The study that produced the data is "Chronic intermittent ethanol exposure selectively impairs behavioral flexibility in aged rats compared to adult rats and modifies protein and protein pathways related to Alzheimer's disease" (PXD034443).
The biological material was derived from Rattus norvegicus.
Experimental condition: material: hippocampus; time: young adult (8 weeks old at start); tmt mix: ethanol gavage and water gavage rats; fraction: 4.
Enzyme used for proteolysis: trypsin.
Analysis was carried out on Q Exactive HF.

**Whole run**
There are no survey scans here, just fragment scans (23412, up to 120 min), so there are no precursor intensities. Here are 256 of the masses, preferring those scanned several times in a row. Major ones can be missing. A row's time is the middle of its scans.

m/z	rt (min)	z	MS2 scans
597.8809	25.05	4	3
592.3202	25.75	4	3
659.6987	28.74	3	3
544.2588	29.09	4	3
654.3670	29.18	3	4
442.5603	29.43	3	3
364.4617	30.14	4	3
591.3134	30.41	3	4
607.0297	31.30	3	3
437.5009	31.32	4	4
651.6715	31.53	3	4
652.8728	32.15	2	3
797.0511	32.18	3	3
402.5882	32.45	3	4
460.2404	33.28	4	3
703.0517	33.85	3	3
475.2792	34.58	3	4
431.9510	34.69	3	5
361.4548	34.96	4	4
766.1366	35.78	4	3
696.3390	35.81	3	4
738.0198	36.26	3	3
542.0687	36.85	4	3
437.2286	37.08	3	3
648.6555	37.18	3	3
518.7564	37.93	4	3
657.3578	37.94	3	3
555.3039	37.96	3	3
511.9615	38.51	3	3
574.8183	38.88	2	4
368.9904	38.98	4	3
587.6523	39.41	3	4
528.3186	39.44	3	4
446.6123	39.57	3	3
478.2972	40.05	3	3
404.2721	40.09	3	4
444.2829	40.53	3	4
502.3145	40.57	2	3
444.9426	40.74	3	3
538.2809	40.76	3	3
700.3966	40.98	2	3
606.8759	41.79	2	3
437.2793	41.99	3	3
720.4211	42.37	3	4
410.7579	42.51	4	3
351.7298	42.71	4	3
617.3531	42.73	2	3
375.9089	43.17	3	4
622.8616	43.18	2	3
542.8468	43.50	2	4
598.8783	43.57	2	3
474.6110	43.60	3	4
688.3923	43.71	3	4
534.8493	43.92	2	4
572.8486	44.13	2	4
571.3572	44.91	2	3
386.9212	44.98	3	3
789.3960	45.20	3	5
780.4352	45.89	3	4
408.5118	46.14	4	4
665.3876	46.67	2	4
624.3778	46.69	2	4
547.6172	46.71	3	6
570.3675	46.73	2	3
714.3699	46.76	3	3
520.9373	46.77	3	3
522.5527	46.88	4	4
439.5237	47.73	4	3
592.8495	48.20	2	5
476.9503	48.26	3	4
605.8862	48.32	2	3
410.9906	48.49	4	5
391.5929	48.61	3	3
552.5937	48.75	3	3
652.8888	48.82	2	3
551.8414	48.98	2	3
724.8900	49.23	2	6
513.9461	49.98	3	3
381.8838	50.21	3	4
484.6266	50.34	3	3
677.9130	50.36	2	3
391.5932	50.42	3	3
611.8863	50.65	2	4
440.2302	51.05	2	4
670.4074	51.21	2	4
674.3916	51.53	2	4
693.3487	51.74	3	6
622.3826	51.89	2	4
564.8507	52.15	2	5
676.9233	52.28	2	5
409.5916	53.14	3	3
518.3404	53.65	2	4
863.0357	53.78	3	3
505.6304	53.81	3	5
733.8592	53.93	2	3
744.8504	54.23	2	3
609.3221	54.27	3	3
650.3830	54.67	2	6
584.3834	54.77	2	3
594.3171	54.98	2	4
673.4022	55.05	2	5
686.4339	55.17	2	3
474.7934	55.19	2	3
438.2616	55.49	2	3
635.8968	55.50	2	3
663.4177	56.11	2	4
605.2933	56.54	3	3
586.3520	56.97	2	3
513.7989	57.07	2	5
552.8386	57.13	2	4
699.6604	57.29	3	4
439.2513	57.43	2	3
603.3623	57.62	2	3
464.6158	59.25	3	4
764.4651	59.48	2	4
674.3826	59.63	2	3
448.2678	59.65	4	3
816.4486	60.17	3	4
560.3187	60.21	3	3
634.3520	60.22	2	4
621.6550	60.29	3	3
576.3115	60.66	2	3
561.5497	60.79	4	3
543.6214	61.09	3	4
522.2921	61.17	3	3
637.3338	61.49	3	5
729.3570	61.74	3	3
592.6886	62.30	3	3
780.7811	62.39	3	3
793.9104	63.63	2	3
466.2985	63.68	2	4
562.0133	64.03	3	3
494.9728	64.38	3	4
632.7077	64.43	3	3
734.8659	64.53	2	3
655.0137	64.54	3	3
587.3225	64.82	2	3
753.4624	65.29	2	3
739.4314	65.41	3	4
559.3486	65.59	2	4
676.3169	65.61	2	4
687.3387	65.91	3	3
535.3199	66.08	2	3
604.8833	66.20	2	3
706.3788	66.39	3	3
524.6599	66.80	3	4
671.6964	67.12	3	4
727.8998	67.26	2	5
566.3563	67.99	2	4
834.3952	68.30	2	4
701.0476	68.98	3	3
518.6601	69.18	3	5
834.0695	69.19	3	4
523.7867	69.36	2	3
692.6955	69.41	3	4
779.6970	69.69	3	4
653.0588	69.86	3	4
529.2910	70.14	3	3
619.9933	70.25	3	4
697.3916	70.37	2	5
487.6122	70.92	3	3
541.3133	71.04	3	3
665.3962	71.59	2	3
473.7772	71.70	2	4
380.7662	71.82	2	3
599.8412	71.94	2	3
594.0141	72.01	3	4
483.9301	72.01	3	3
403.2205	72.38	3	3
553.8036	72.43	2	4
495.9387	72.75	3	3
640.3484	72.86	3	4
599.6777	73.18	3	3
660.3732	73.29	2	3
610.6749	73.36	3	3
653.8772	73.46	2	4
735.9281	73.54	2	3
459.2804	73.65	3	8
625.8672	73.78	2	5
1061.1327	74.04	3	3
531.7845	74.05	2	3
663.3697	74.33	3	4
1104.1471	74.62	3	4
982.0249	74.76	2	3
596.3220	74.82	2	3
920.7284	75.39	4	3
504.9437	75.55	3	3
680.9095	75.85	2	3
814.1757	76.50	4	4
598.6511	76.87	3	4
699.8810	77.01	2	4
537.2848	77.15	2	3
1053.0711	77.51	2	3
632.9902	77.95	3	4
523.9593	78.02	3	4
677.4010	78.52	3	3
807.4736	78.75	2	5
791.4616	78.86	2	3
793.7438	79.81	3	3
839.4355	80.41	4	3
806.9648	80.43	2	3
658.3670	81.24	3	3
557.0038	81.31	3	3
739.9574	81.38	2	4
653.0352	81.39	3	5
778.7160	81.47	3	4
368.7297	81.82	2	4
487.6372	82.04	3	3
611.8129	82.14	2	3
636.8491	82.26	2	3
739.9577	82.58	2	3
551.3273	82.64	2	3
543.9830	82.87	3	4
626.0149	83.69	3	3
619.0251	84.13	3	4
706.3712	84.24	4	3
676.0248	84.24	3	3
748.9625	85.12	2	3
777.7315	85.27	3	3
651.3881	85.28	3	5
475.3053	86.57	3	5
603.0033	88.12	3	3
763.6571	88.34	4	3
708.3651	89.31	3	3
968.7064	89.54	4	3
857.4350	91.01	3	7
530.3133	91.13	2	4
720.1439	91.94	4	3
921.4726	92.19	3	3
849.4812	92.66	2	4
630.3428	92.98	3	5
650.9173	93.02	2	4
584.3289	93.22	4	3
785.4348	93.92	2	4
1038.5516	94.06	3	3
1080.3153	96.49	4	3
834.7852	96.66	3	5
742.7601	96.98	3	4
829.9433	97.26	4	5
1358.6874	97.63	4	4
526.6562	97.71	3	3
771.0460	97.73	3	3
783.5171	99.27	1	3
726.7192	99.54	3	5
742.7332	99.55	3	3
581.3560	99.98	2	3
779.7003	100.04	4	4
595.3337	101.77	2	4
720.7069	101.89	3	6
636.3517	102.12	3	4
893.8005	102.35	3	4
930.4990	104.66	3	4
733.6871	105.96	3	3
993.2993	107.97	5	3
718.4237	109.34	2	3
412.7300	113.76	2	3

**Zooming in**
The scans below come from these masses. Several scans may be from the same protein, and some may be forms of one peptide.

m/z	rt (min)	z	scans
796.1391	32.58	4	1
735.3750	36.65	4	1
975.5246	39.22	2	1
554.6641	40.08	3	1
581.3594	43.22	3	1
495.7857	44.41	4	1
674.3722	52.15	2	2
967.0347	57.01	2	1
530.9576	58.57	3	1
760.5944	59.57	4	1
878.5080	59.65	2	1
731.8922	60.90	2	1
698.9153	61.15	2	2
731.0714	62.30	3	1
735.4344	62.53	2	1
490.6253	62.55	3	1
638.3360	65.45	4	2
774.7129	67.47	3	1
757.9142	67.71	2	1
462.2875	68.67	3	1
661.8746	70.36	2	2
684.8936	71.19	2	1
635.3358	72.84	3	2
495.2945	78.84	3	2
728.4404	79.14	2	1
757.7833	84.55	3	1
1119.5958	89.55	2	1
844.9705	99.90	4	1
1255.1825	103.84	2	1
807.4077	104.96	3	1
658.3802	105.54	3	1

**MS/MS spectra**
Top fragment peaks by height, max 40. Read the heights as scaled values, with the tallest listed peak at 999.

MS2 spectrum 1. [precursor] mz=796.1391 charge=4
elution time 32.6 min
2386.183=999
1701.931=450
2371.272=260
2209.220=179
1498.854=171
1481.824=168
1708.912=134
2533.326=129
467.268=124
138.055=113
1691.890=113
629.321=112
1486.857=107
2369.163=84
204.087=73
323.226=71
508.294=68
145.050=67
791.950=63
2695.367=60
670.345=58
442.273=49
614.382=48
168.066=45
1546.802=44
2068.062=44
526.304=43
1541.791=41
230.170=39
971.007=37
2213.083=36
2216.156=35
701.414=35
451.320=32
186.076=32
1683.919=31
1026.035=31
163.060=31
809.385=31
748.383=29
Ions assigned: no assignments
Assignment: no peptide assigned

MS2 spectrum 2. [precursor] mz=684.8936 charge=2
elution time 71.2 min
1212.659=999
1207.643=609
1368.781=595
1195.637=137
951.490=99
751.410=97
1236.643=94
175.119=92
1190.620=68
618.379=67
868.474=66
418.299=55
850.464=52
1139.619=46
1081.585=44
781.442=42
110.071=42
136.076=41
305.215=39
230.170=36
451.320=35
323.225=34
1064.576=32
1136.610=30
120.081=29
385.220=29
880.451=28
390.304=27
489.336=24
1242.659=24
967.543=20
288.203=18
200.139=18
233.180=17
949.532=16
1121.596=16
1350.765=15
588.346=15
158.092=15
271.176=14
Ions assigned: 136.076 (imm(Y)), 158.092 (y1-NH3), 175.119 (y1), 271.176 (y2-NH3), 288.203 (y2), 305.215 (whole tag), 385.220 (y3-NH3), 390.304 (a1), 418.299 (b1), 489.336 (b2), 588.346 (y5), 618.379 (b3), 751.410 (y6), 781.442 (b4), 850.464 (b5-H2O), 868.474 (b5), 880.451 (y7), 949.532 (b6-H2O), 951.490 (y8), 967.543 (b6), 1081.585 (b7), 1368.781 (precursor)
Assignment: [TMTpro]-LAEYSVNIR, 99%

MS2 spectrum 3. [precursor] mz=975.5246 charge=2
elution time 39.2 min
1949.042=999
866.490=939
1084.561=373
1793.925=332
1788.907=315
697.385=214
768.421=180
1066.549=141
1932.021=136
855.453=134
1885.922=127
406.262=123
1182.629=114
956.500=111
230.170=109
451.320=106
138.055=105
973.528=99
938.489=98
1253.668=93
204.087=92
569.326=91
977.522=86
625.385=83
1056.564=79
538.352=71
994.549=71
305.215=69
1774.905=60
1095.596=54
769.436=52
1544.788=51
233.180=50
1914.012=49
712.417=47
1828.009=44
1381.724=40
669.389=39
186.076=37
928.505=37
Ions assigned: 305.215 (whole tag), 406.262 (b1), 451.320 (y1), 538.352 (y2), 569.326 (b2), 625.385 (y3), 669.389 (a3), 697.385 (b3), 712.417 (y4), 768.421 (b4), 769.436 (y5), 855.453 (b5), 866.490 (y6), 928.505 (a6), 938.489 (b6-H2O), 956.500 (b6), 977.522 (y7-NH3), 994.549 (y7), 1056.564 (a7), 1066.549 (b7-H2O), 1084.561 (b7), 1095.596 (y8), 1182.629 (y9), 1253.668 (y10), 1381.724 (y11), 1544.788 (y12)
Assignment: [TMTpro]-TYQASTQPGSSSK[TMTpro], 99%

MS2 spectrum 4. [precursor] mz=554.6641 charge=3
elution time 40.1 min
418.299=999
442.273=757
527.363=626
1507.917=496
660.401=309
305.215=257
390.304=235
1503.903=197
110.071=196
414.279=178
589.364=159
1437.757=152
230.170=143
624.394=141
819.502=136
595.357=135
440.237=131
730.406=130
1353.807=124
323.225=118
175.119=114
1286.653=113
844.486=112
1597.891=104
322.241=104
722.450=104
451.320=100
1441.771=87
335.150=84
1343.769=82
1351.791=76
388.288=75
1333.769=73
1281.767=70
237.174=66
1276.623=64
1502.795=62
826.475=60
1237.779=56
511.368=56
Ions assigned: 175.119 (y1), 305.215 (whole tag), 589.364 (b4), 624.394 (y5), 660.401 (b5), 826.475 (b7-H2O), 844.486 (b7)
Assignment: [TMTpro]-AVGGAPSPPPPVRR, 90%

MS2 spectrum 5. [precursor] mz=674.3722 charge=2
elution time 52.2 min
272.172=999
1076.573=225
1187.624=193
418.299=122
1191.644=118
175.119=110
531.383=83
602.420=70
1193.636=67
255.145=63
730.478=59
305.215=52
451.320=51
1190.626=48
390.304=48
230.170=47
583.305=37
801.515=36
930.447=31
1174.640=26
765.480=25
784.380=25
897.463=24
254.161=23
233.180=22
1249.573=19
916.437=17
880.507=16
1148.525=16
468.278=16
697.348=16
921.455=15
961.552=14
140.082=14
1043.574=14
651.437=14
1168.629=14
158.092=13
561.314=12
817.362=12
Ions assigned: 158.092 (y1-NH3), 175.119 (y1), 254.161 (y2-H2O), 255.145 (y2-NH3), 272.172 (y2), 305.215 (whole tag), 390.304 (a1), 418.299 (b1), 531.383 (b2), 602.420 (b3), 730.478 (b4), 801.515 (b5), 817.362 (y7), 930.447 (y8), 961.552 (b6), 1076.573 (b7)
Assignment: [TMTpro]-IIAQAC[Carbamidomethyl]DPR, 99%

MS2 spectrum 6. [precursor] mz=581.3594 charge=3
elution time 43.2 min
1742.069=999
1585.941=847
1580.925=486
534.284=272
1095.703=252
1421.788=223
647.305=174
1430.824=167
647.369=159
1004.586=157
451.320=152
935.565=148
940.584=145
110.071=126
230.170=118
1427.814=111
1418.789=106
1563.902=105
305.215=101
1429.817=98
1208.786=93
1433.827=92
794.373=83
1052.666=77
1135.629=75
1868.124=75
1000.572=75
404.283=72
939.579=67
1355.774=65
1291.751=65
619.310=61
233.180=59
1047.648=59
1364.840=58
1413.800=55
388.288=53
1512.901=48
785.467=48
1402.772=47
Ions assigned: 305.215 (whole tag), 451.320 (y1), 534.284 (b2), 647.369 (b3), 1095.703 (y4), 1208.786 (y5), 1291.751 (b6), 1742.069 (precursor)
Assignment: [TMTpro]-NDIPK[TMTpro]DK[TMTpro], 90%

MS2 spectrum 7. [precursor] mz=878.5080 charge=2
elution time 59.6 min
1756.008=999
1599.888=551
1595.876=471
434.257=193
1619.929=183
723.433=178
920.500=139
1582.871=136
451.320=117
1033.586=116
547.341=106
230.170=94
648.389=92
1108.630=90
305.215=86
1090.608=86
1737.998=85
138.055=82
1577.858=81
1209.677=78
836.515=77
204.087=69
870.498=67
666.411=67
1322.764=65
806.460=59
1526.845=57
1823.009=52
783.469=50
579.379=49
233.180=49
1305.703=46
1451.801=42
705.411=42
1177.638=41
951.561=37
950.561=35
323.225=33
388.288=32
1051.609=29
Ions assigned: 305.215 (whole tag), 434.257 (b1), 451.320 (y1), 547.341 (b2), 579.379 (y2), 648.389 (b3), 666.411 (y3), 705.411 (b4), 723.433 (y4), 806.460 (b5), 836.515 (y5), 920.500 (b6), 950.561 (y6), 951.561 (y6 13C), 1033.586 (b7), 1051.609 (y7), 1090.608 (b8), 1108.630 (y8), 1177.638 (b9), 1209.677 (y9), 1305.703 (b10), 1322.764 (y10), 1756.008 (precursor)
Assignment: [TMTpro]-ELTGTNLGSQK[TMTpro], 99%

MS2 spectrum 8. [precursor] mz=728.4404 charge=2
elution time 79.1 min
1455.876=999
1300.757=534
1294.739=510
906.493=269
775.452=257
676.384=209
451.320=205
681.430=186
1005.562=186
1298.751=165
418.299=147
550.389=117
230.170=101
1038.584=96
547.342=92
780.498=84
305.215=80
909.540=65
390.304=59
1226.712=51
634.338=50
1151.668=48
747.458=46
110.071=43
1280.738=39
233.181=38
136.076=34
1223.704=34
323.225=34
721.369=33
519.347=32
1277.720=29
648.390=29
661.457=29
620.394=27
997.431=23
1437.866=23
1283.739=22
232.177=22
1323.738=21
Ions assigned: 305.215 (whole tag), 390.304 (a1), 418.299 (b1), 451.320 (y1), 519.347 (a2), 547.342 (b2), 550.389 (y2), 648.390 (a3), 676.384 (b3), 681.430 (y3), 747.458 (a4), 775.452 (b4), 780.498 (y4), 906.493 (b5), 909.540 (y5), 1005.562 (b6), 1038.584 (y6), 1455.876 (precursor)
Assignment: [TMTpro]-LEEVMVK[TMTpro], 99%

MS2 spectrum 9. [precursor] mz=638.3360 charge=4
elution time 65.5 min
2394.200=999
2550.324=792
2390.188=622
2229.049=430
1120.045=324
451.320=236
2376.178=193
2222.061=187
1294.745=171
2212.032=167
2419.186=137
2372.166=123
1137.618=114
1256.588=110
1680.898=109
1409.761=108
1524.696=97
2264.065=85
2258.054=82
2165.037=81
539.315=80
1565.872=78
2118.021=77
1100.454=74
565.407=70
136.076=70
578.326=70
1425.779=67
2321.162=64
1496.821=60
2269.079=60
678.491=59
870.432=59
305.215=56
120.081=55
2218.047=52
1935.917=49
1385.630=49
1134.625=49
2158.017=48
Ions assigned: 120.081 (imm(F)), 136.076 (imm(Y)), 305.215 (whole tag), 451.320 (y1), 578.326 (b2), 870.432 (b4), 1256.588 (b7), 1294.745 (y8), 1385.630 (b8), 1409.761 (y9), 1524.696 (b9-NH3), 1565.872 (y10), 1680.898 (y11), 1935.917 (b13-NH3), 2550.324 (precursor)
Assignment: [TMTpro]-WSYEDRDERPLSNFK[TMTpro], 99%

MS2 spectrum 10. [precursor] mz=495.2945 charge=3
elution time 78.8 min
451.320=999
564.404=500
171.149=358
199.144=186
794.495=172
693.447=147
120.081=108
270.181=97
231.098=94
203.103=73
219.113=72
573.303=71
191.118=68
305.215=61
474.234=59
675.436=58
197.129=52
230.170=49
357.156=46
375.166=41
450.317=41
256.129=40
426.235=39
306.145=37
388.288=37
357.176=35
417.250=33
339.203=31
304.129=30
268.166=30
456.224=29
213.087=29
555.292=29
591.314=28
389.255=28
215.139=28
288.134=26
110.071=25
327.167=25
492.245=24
Ions assigned: 120.081 (imm(F)), 171.149 (a2), 191.118 (int AF-CO), 199.144 (b2), 203.103 (int TE-CO), 213.087 (int TE-H2O), 219.113 (int AF), 231.098 (int TE), 270.181 (b3), 288.134 (int AFS-H2O), 305.215 (whole tag), 306.145 (int AFS), 389.255 (a4), 417.250 (b4), 451.320 (y1), 564.404 (y2), 573.303 (b6-H2O), 591.314 (b6), 675.436 (y3-H2O), 693.447 (y3), 794.495 (y4)
Assignment: VVAFSSVTELK[TMTpro], 99%

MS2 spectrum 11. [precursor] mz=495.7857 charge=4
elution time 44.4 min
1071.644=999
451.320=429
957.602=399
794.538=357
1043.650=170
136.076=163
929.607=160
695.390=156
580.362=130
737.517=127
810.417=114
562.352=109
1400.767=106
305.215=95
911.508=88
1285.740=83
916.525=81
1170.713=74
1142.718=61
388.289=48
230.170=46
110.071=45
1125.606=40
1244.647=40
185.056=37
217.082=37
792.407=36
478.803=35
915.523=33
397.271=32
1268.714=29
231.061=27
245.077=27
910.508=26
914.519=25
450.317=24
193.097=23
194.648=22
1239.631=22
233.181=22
Ions assigned: no assignments
Assignment: unidentified

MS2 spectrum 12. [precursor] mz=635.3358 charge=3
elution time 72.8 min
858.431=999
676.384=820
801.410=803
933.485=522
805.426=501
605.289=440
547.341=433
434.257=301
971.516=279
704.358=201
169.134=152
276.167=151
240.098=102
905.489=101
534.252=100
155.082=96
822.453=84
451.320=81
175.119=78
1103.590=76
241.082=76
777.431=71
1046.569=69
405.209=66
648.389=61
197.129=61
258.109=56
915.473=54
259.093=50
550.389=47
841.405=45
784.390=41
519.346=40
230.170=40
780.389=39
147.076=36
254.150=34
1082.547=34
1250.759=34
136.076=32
Ions assigned: 155.082 (int GP), 169.134 (int PV-CO), 175.119 (y1), 197.129 (int PV), 240.098 (int EQ-H2O), 241.082 (int EE-H2O), 254.150 (int GPV), 258.109 (int EQ), 259.093 (int EE), 276.167 (y2), 405.209 (y3), 434.257 (b1), 519.346 (a2), 534.252 (y4), 547.341 (b2), 605.289 (y5), 648.389 (a3), 676.384 (b3), 704.358 (y6), 777.431 (a4), 784.390 (y7-NH3), 801.410 (y7), 805.426 (b4), 841.405 (y8-NH3), 858.431 (y8), 905.489 (a5), 915.473 (b5-H2O), 933.485 (b5), 971.516 (y9), 1046.569 (b6), 1082.547 (y10-NH3), 1103.590 (b7)
Assignment: [TMTpro]-ELEEQLGPVAEETR, 99%

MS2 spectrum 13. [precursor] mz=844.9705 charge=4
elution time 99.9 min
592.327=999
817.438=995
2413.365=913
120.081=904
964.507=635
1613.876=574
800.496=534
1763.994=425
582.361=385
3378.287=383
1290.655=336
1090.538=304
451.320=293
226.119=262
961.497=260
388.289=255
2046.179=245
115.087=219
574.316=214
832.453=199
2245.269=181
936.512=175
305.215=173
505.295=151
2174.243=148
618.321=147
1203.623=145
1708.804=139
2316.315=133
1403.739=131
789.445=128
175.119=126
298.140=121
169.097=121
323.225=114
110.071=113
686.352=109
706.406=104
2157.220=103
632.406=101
Ions assigned: 120.081 (imm(F)), 169.097 (int PA), 175.119 (y1), 226.119 (int PQ), 305.215 (whole tag), 505.295 (b2), 574.316 (b3-H2O), 592.327 (b3), 618.321 (y5), 632.406 (int AQK[TMTpro]), 789.445 (a5), 800.496 (int PAAQK[TMTpro]), 817.438 (b5), 832.453 (y7), 936.512 (a6), 961.497 (y8), 964.507 (b6), 1090.538 (y9), 1203.623 (b9), 1290.655 (y11), 1403.739 (y12), 1613.876 (y14), 1763.994 (b11), 2046.179 (y15), 2157.220 (b15-NH3), 2174.243 (b15), 2245.269 (y17), 2316.315 (y18), 2413.365 (y19)
Assignment: [TMTpro]-EASPQFPAAQK[TMTpro]PLLSLEETLNVTER, 99%

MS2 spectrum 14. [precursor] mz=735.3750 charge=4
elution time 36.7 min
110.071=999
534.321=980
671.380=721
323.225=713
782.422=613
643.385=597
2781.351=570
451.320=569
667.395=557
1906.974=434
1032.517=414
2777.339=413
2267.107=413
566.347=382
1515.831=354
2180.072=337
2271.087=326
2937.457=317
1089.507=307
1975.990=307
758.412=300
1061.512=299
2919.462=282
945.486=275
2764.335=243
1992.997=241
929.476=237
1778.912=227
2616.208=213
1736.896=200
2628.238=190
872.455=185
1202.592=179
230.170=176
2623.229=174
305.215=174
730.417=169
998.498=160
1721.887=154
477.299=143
Ions assigned: 305.215 (whole tag), 451.320 (y1), 667.395 (y3), 998.498 (y15 2+), 1736.896 (b14-NH3), 2271.087 (b18)
Assignment: [TMTpro]-AFNSSMEVGIQVVSEDLC[Carbamidomethyl]SEK[TMTpro] via the M+1 peak, 25%; [TMTpro]-GMAERPRPEEARC[Carbamidomethyl]SLGSRNFSAR, 20%

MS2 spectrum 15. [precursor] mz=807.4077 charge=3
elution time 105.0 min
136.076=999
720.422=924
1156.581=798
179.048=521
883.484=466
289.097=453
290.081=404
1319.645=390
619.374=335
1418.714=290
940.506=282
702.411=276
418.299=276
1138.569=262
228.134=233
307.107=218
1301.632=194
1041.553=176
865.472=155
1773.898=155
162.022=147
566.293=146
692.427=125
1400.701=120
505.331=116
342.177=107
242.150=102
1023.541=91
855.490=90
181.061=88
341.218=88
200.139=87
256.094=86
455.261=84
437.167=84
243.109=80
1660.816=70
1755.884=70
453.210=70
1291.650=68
Ions assigned: 136.076 (imm(Y)), 179.048 (y1), 200.139 (int VQ-CO), 228.134 (int VQ), 242.150 (int LQ), 243.109 (int QN), 289.097 (y2-H2O), 290.081 (y2-NH3), 307.107 (y2), 341.218 (int LNL), 342.177 (int VQN), 418.299 (b1), 437.167 (int YGTD), 455.261 (int VQNL), 505.331 (b2), 619.374 (b3), 692.427 (a4), 702.411 (b4-H2O), 720.422 (b4), 855.490 (a5), 865.472 (b5-H2O), 883.484 (b5), 940.506 (b6), 1023.541 (b7-H2O), 1041.553 (b7), 1138.569 (b8-H2O), 1156.581 (b8), 1291.650 (a9), 1301.632 (b9-H2O), 1319.645 (b9), 1400.701 (b10-H2O), 1418.714 (b10), 1660.816 (b12), 1755.884 (b13-H2O), 1773.898 (b13)
Assignment: [TMTpro]-ISNTYGTDYVQNLNLLQC[Carbamidomethyl], 99%

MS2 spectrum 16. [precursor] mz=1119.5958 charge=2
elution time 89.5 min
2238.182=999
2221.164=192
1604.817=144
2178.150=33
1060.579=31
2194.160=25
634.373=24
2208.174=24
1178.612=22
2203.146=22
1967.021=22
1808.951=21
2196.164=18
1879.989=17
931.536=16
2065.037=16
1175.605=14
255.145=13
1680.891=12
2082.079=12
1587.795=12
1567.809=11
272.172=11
Ions assigned: 255.145 (y2-NH3), 272.172 (y2), 634.373 (b3), 931.536 (y8), 1060.579 (y9), 1175.605 (y10), 1178.612 (b7), 1567.809 (b10), 1587.795 (y13-NH3), 1604.817 (y13), 1680.891 (b11), 1808.951 (b12), 1879.989 (b13), 1967.021 (b14), 2238.182 (precursor)
Assignment: [TMTpro]-TLDSWRDEFLIQASPR, 99%

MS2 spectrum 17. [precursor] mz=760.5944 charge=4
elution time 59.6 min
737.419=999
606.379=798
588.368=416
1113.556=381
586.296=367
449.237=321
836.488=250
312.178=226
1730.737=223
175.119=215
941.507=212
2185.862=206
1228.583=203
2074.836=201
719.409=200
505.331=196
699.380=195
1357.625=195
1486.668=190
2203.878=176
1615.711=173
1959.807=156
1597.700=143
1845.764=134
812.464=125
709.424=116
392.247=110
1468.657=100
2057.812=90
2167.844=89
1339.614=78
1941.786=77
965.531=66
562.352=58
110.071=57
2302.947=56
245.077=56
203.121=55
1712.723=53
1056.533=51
Ions assigned: 110.071 (imm(H)), 175.119 (y1), 245.077 (int ED), 312.178 (y2), 392.247 (b1), 449.237 (y3), 505.331 (b2), 586.296 (y4), 588.368 (b3-H2O), 606.379 (b3), 699.380 (y5), 709.424 (a4), 719.409 (b4-H2O), 737.419 (b4), 812.464 (y6), 836.488 (b5), 941.507 (y7), 965.531 (b6), 1056.533 (y8), 1113.556 (y9), 1228.583 (y10), 1339.614 (y11-H2O), 1357.625 (y11), 1468.657 (y12-H2O), 1486.668 (y12), 1597.700 (y13-H2O), 1615.711 (y13), 1712.723 (y14-H2O), 1730.737 (y14), 1845.764 (y15), 1941.786 (y16-H2O), 1959.807 (y16), 2057.812 (y17-NH3), 2074.836 (y17), 2185.862 (y18-H2O), 2203.878 (y18), 2302.947 (y19)
Assignment: [TMTpro]-SLTMVEDNDDEEEDGDELLHHHR, 99%

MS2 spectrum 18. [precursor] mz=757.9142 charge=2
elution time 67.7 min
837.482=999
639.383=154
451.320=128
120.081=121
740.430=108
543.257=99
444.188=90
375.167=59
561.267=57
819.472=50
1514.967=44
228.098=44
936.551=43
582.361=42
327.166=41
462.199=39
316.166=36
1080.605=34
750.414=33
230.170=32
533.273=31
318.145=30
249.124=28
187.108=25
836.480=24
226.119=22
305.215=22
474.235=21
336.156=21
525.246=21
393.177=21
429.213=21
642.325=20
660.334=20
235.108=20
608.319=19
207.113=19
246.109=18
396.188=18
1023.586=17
Ions assigned: 120.081 (imm(F)), 187.108 (b2), 207.113 (int SF-CO), 228.098 (int TGS-H2O), 235.108 (int SF), 246.109 (int TGS), 249.124 (int FT), 305.215 (whole tag), 316.166 (b3-H2O), 318.145 (int SFT-H2O), 336.156 (int SFT), 393.177 (int SFTG), 451.320 (y1), 474.235 (b5-H2O), 561.267 (b6-H2O), 582.361 (y2), 639.383 (y3), 660.334 (b7-H2O), 740.430 (y4), 819.472 (y5-H2O), 837.482 (y5), 936.551 (y6), 1023.586 (y7), 1080.605 (y8)
Assignment: VSFTGSVPTGMK[TMTpro], 99%

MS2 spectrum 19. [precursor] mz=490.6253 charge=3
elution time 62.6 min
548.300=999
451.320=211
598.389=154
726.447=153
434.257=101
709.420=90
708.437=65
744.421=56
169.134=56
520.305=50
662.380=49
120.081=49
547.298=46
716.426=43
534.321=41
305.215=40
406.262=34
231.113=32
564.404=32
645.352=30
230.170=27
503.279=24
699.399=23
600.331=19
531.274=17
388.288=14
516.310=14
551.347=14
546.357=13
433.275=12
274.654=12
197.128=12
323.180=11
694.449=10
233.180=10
Ions assigned: 120.081 (imm(F)), 169.134 (int PV-CO), 197.128 (int PV), 305.215 (whole tag), 406.262 (a1), 434.257 (b1), 451.320 (y1), 520.305 (a2), 531.274 (b2-NH3), 548.300 (b2), 598.389 (y2), 645.352 (b3), 708.437 (y3-H2O), 709.420 (y3-NH3), 716.426 (a4), 726.447 (y3), 744.421 (b4)
Assignment: [TMTpro]-ENPVQFK[TMTpro], 99%

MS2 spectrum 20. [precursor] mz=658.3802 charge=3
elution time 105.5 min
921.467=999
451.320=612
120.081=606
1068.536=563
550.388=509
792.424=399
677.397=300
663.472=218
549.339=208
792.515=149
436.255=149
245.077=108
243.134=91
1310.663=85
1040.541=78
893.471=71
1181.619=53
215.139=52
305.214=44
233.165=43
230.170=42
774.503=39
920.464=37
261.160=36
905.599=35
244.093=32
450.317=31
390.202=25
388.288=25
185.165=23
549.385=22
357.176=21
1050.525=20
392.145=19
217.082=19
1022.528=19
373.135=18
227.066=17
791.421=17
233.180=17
Ions assigned: 120.081 (imm(F)), 215.139 (int LE-CO), 217.082 (int DE-CO), 227.066 (int DE-H2O), 233.165 (int FL-CO), 243.134 (int LE), 244.093 (int QD), 245.077 (int DE), 261.160 (int FL), 305.214 (whole tag), 357.176 (int LQD), 373.135 (int QDE), 390.202 (int EFL), 392.145 (int DEF), 436.255 (b1), 451.320 (y1), 549.339 (b2), 550.388 (y2), 663.472 (y3), 677.397 (b3), 774.503 (y4-H2O), 792.424 (b4), 792.515 (y4), 893.471 (a5), 905.599 (y5), 921.467 (b5), 1040.541 (a6), 1050.525 (b6-H2O), 1068.536 (b6), 1181.619 (b7), 1310.663 (b8)
Assignment: [TMTpro]-MLQDEFLELVK[TMTpro], 99%

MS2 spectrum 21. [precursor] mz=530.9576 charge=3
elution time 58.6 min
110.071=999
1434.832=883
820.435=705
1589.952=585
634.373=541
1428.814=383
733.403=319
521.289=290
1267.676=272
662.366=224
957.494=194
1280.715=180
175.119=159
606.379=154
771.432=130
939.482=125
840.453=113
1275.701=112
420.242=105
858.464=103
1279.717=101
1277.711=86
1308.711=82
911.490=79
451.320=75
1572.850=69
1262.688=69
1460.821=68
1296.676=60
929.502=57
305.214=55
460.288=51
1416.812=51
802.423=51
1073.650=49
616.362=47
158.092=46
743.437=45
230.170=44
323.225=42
Ions assigned: 110.071 (imm(H)), 158.092 (y1-NH3), 175.119 (y1), 305.214 (whole tag), 420.242 (b1), 460.288 (y4), 521.289 (b2), 606.379 (a3), 616.362 (b3-H2O), 634.373 (b3), 662.366 (y6), 733.403 (y7), 743.437 (a4), 771.432 (b4), 802.423 (y8-H2O), 820.435 (y8), 840.453 (b5-H2O), 858.464 (b5), 911.490 (b6-H2O), 929.502 (b6), 939.482 (y9-H2O), 957.494 (y9)
Assignment: [TMTpro]-DTLHSAMAVVSR, 99%

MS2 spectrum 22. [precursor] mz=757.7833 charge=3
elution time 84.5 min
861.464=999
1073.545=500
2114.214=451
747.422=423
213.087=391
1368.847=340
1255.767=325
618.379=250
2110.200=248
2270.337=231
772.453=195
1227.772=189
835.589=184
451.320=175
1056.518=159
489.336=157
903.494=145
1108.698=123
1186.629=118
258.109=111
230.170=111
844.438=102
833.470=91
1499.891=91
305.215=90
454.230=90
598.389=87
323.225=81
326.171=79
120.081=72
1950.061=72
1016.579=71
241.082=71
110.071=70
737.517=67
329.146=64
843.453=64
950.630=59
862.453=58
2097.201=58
Ions assigned: 120.081 (imm(F)), 305.215 (whole tag), 451.320 (y1), 598.389 (y2), 737.517 (b1), 772.453 (y4), 903.494 (y5), 950.630 (b3), 1016.579 (y6), 1108.698 (b5), 1227.772 (a6), 1255.767 (b6), 1368.847 (b7), 1499.891 (b8)
Assignment: [TMTpro]-K[TMTpro]VNTGFLMSSFK[TMTpro], 99%

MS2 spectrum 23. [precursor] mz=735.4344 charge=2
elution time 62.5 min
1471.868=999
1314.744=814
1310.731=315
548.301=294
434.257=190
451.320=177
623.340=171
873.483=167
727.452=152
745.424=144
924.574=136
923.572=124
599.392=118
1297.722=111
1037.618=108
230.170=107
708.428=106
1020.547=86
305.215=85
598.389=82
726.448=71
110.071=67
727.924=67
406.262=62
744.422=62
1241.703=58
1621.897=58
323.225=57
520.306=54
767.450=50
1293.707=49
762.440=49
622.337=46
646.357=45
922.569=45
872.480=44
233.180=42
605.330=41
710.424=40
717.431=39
The same neutral mass as scan 19, at another charge and at about the same time. The peaks in common include scan 19's b1, b2, b4, y1, y2 and y3.
Ions assigned: 305.215 (whole tag), 406.262 (a1), 434.257 (b1), 451.320 (y1), 520.306 (a2), 548.301 (b2), 598.389 (y2), 726.448 (y3), 744.422 (b4), 872.480 (b5), 922.569 (y5)
Assignment: [TMTpro]-ENPVQFK[TMTpro], 99%

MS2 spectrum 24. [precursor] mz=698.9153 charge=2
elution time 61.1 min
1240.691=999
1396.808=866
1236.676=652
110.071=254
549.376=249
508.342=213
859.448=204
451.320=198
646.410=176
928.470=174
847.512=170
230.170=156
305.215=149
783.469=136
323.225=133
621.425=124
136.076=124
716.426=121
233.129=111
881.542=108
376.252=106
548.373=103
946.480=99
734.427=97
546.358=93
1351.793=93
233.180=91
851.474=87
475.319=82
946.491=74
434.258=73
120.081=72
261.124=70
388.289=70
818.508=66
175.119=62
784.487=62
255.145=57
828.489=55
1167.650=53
Ions assigned: 175.119 (y1), 255.145 (y2-NH3), 305.215 (whole tag), 546.358 (b3), 828.489 (b6), 851.474 (y8)
Assignment: [TMTpro]-GALPANVPTPR, 90%

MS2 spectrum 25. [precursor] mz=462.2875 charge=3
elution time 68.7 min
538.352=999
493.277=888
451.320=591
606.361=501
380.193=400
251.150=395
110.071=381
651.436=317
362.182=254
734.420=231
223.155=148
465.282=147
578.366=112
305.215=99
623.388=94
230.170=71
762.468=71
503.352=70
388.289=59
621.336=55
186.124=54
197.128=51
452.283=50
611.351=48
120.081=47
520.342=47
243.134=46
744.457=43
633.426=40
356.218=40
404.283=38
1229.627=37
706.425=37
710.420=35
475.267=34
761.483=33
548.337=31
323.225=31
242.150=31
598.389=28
Ions assigned: 110.071 (imm(H)), 223.155 (a2), 242.150 (int LQ), 243.134 (int LE), 251.150 (b2), 305.215 (whole tag), 356.218 (int LEI), 362.182 (b3-H2O), 380.193 (b3), 451.320 (y1), 465.282 (a4), 475.267 (b4-H2O), 493.277 (b4), 520.342 (y2-H2O), 538.352 (y2), 578.366 (a5), 606.361 (b5), 633.426 (y3-H2O), 651.436 (y3), 706.425 (a6), 734.420 (b6), 761.483 (y4-H2O), 762.468 (y4-NH3)
Assignment: HLEILQLSK[TMTpro], 99%

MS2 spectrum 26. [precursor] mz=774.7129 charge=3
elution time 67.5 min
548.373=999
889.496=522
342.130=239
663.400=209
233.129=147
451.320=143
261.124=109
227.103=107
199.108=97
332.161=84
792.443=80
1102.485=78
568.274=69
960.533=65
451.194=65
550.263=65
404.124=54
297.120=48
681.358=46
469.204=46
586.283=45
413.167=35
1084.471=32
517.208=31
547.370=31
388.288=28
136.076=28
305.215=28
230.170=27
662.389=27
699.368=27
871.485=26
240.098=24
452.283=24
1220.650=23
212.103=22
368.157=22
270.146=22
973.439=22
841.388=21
Ions assigned: 136.076 (imm(Y)), 199.108 (int EP-CO), 227.103 (int EP), 233.129 (int PY-CO), 240.098 (b2-H2O), 261.124 (int PY), 297.120 (b3-H2O), 305.215 (whole tag), 332.161 (int PYA), 342.130 (int PED), 368.157 (b4-H2O), 404.124 (int C[Carbamidomethyl]GGE), 413.167 (int APED), 451.320 (y1), 469.204 (b5-H2O), 548.373 (y2), 568.274 (b6-H2O), 586.283 (b6), 663.400 (y3), 681.358 (b7-H2O), 699.368 (b7), 792.443 (y4), 841.388 (b8-H2O), 871.485 (y5-H2O), 889.496 (y5), 960.533 (y6), 973.439 (b10), 1084.471 (b11-H2O), 1102.485 (b11), 1220.650 (y8)
Assignment: EQGATVLC[Carbamidomethyl]GGEPYAPEDPK[TMTpro], 99%

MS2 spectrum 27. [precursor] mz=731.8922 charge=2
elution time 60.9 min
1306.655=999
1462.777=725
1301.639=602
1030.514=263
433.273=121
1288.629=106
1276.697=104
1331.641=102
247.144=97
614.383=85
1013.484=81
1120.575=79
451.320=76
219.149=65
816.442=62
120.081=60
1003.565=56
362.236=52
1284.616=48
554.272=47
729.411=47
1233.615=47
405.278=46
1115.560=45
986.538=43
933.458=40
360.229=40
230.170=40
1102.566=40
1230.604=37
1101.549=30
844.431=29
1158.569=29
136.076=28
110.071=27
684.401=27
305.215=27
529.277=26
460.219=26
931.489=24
Ions assigned: 136.076 (imm(Y)), 305.215 (whole tag), 362.236 (b1), 405.278 (a2), 433.273 (b2), 460.219 (y4), 684.401 (b5), 933.458 (y8), 986.538 (b7-NH3), 1003.565 (b7), 1013.484 (y9-NH3), 1030.514 (y9), 1101.549 (y10), 1462.777 (precursor)
Assignment: [TMTpro]-GAPPGYRPSAW, 99%

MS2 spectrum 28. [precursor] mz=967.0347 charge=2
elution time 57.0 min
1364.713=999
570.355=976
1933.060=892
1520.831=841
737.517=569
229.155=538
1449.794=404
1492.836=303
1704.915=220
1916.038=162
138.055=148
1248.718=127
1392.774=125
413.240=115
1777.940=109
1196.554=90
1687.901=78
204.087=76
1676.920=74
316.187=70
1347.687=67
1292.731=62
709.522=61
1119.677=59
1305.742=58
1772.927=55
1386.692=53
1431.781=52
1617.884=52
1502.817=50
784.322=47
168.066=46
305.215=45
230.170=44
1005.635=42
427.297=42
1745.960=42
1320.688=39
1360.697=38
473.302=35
Ions assigned: 229.155 (y2), 305.215 (whole tag), 316.187 (y3), 413.240 (y4), 709.522 (a1), 737.517 (b1), 1005.635 (b4), 1119.677 (b5), 1196.554 (y13), 1248.718 (b6), 1305.742 (b7), 1392.774 (b8), 1431.781 (b9-H2O), 1449.794 (b9), 1492.836 (a10), 1502.817 (b10-H2O), 1520.831 (b10), 1617.884 (b11), 1676.920 (a12), 1687.901 (b12-NH3), 1704.915 (b12), 1933.060 (precursor)
Assignment: [TMTpro]-K[TMTpro]PGNNEGSGAPSPL, 99%

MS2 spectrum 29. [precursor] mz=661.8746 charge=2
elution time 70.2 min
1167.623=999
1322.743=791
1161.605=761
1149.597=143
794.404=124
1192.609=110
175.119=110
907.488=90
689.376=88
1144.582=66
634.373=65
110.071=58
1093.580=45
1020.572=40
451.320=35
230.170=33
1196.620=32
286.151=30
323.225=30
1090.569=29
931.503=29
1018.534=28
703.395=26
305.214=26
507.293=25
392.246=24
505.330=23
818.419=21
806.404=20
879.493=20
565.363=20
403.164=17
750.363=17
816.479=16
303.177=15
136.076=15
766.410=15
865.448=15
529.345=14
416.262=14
Ions assigned: 175.119 (y1), 286.151 (y2-NH3), 303.177 (y2), 305.214 (whole tag), 392.246 (b1), 416.262 (y3), 505.330 (b2), 529.345 (y4), 634.373 (b3), 689.376 (y5), 766.410 (a4), 794.404 (b4), 818.419 (y6), 879.493 (a5), 907.488 (b5), 931.503 (y7), 1020.572 (b6), 1322.743 (precursor)
Assignment: [TMTpro]-SLEC[Carbamidomethyl]IIQR, 99%

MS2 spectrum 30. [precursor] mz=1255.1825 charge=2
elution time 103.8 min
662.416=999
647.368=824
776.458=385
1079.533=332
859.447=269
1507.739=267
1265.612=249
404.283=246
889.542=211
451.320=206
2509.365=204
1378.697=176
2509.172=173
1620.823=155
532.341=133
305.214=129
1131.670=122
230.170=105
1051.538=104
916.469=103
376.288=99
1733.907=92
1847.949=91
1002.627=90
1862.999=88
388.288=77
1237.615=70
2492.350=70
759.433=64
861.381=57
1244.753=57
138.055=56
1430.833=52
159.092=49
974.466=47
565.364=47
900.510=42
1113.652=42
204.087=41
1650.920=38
Ions assigned: 159.092 (imm(W)), 305.214 (whole tag), 376.288 (a1), 404.283 (b1), 451.320 (y1), 532.341 (b2), 565.364 (y2), 647.368 (b3), 662.416 (y3), 759.433 (y4-NH3), 776.458 (y4), 859.447 (b5), 889.542 (y5), 916.469 (b6), 1002.627 (y6), 1051.538 (a7), 1079.533 (b7), 1113.652 (y7-H2O), 1131.670 (y7), 1237.615 (a8), 1244.753 (y8), 1265.612 (b8), 1378.697 (b9), 1430.833 (y9), 1507.739 (b10), 1620.823 (b11), 1650.920 (y11), 1733.907 (b12), 1847.949 (b13), 1862.999 (y13), 2509.365 (precursor)
Assignment: [TMTpro]-VQDPDGYWIEILNPNK[TMTpro], 99%

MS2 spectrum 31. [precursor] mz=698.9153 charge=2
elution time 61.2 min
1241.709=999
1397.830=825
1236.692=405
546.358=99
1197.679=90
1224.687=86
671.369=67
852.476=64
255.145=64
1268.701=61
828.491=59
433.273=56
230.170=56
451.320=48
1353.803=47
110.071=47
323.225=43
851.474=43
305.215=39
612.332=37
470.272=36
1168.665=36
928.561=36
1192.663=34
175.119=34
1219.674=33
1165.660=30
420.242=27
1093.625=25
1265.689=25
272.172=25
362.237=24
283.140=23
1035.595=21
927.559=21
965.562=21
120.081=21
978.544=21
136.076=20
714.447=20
The same precursor as scan 24 and at about the same time. Shared peaks include scan 24's b3, b6, y1 and y8.
Ions assigned: 175.119 (y1), 255.145 (y2-NH3), 272.172 (y2), 305.215 (whole tag), 362.237 (b1), 433.273 (b2), 470.272 (y4), 546.358 (b3), 714.447 (b5), 828.491 (b6), 851.474 (y8), 927.559 (b7), 1035.595 (y10)
Assignment: [TMTpro]-GALPANVPTPR, 90%

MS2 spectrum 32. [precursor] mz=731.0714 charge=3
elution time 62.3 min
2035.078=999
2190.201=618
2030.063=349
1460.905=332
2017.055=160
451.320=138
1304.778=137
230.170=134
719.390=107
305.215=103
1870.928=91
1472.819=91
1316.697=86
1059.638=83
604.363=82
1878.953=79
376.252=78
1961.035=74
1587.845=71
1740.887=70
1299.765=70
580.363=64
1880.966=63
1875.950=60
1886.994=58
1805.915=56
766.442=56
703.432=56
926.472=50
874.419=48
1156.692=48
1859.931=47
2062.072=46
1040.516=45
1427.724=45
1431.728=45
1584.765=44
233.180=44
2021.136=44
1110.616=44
Ions assigned: 305.215 (whole tag), 376.252 (b1), 451.320 (y1), 580.363 (y2), 604.363 (b3), 719.390 (b4), 766.442 (y3), 926.472 (y4), 1040.516 (y5), 1472.819 (y6), 1587.845 (y7), 1740.887 (b9)
Assignment: [TMTpro]-ALDDK[TMTpro]NC[Carbamidomethyl]WEK[TMTpro], 99%

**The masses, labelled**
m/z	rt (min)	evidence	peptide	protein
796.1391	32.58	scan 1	unlabelled	-
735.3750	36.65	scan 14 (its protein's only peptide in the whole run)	[TMTpro]-AFNSSMEVGIQVVSEDLC[Carbamidomethyl]SEK[TMTpro] via the M+1 peak (only a guess)	Acot11, if the peptide is right (rests on one peptide)
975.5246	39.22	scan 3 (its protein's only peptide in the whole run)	[TMTpro]-TYQASTQPGSSSK[TMTpro]	Cdkl5 (rests on one peptide)
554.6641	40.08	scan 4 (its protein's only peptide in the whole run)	[TMTpro]-AVGGAPSPPPPVRR	Tbc1d10b (rests on one peptide)
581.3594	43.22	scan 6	[TMTpro]-NDIPK[TMTpro]DK[TMTpro]	Glo1
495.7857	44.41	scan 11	unlabelled	-
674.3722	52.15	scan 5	[TMTpro]-IIAQAC[Carbamidomethyl]DPR	Serac1
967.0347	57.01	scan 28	[TMTpro]-K[TMTpro]PGNNEGSGAPSPL	Snap91
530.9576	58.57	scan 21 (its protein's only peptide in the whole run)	[TMTpro]-DTLHSAMAVVSR	Hectd1 (rests on one peptide)
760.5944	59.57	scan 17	[TMTpro]-SLTMVEDNDDEEEDGDELLHHHR	Lmna
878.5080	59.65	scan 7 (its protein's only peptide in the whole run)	[TMTpro]-ELTGTNLGSQK[TMTpro]	Gprin3 (rests on one peptide)
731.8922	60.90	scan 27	[TMTpro]-GAPPGYRPSAW	Ttyh1
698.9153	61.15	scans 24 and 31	[TMTpro]-GALPANVPTPR	Cstf2
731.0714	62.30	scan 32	[TMTpro]-ALDDK[TMTpro]NC[Carbamidomethyl]WEK[TMTpro]	Copa
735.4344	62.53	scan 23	[TMTpro]-ENPVQFK[TMTpro]	Ezr
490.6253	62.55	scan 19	[TMTpro]-ENPVQFK[TMTpro]	Ezr
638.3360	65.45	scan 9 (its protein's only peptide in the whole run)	[TMTpro]-WSYEDRDERPLSNFK[TMTpro]	Mms19 (rests on one peptide)
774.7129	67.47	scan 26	EQGATVLC[Carbamidomethyl]GGEPYAPEDPK[TMTpro]	Aldh9a1
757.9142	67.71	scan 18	VSFTGSVPTGMK[TMTpro]	Aldh9a1
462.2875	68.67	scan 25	HLEILQLSK[TMTpro]	Lrrc4b
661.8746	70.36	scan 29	[TMTpro]-SLEC[Carbamidomethyl]IIQR	Inpp4a
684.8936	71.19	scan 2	[TMTpro]-LAEYSVNIR	Serac1
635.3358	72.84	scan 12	[TMTpro]-ELEEQLGPVAEETR	Apoe
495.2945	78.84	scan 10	VVAFSSVTELK[TMTpro]	Pfkl
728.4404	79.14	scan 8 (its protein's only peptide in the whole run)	[TMTpro]-LEEVMVK[TMTpro]	Cttnbp2 (rests on one peptide)
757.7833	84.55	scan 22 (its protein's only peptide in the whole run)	[TMTpro]-K[TMTpro]VNTGFLMSSFK[TMTpro]	Arpin (rests on one peptide)
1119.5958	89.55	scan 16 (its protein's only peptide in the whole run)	[TMTpro]-TLDSWRDEFLIQASPR	Rab7a (rests on one peptide)
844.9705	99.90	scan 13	[TMTpro]-EASPQFPAAQK[TMTpro]PLLSLEETLNVTER	Ttyh1
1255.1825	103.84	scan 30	[TMTpro]-VQDPDGYWIEILNPNK[TMTpro]	Glo1
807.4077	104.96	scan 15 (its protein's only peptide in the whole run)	[TMTpro]-ISNTYGTDYVQNLNLLQC[Carbamidomethyl]	Mt-nd4l (rests on one peptide)
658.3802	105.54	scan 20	[TMTpro]-MLQDEFLELVK[TMTpro]	Serac1

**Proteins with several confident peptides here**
- Scans 2, 5 and 20: 3 peptides of Protein SERAC1 (Serac1, A0ABK0L0E4). These scans cover residues 175-183, 546-554 and 575-585 of its 661 residues.
- Scans 6 and 30: 2 peptides of Lactoylglutathione lyase (Glo1, Q6P7Q4). These scans cover residues 79-85 and 164-179 of its 184 residues.
- Scans 13 and 27: 2 peptides of Protein tweety homolog 1 (Ttyh1, P0C5X8). These scans cover residues 2-12 and 335-359 of its 450 residues.
- Scans 18 and 26: 2 peptides of 4-trimethylaminobutyraldehyde dehydrogenase (Aldh9a1, Q9JLJ3). These scans cover residues 228-239 and 348-366 of its 494 residues.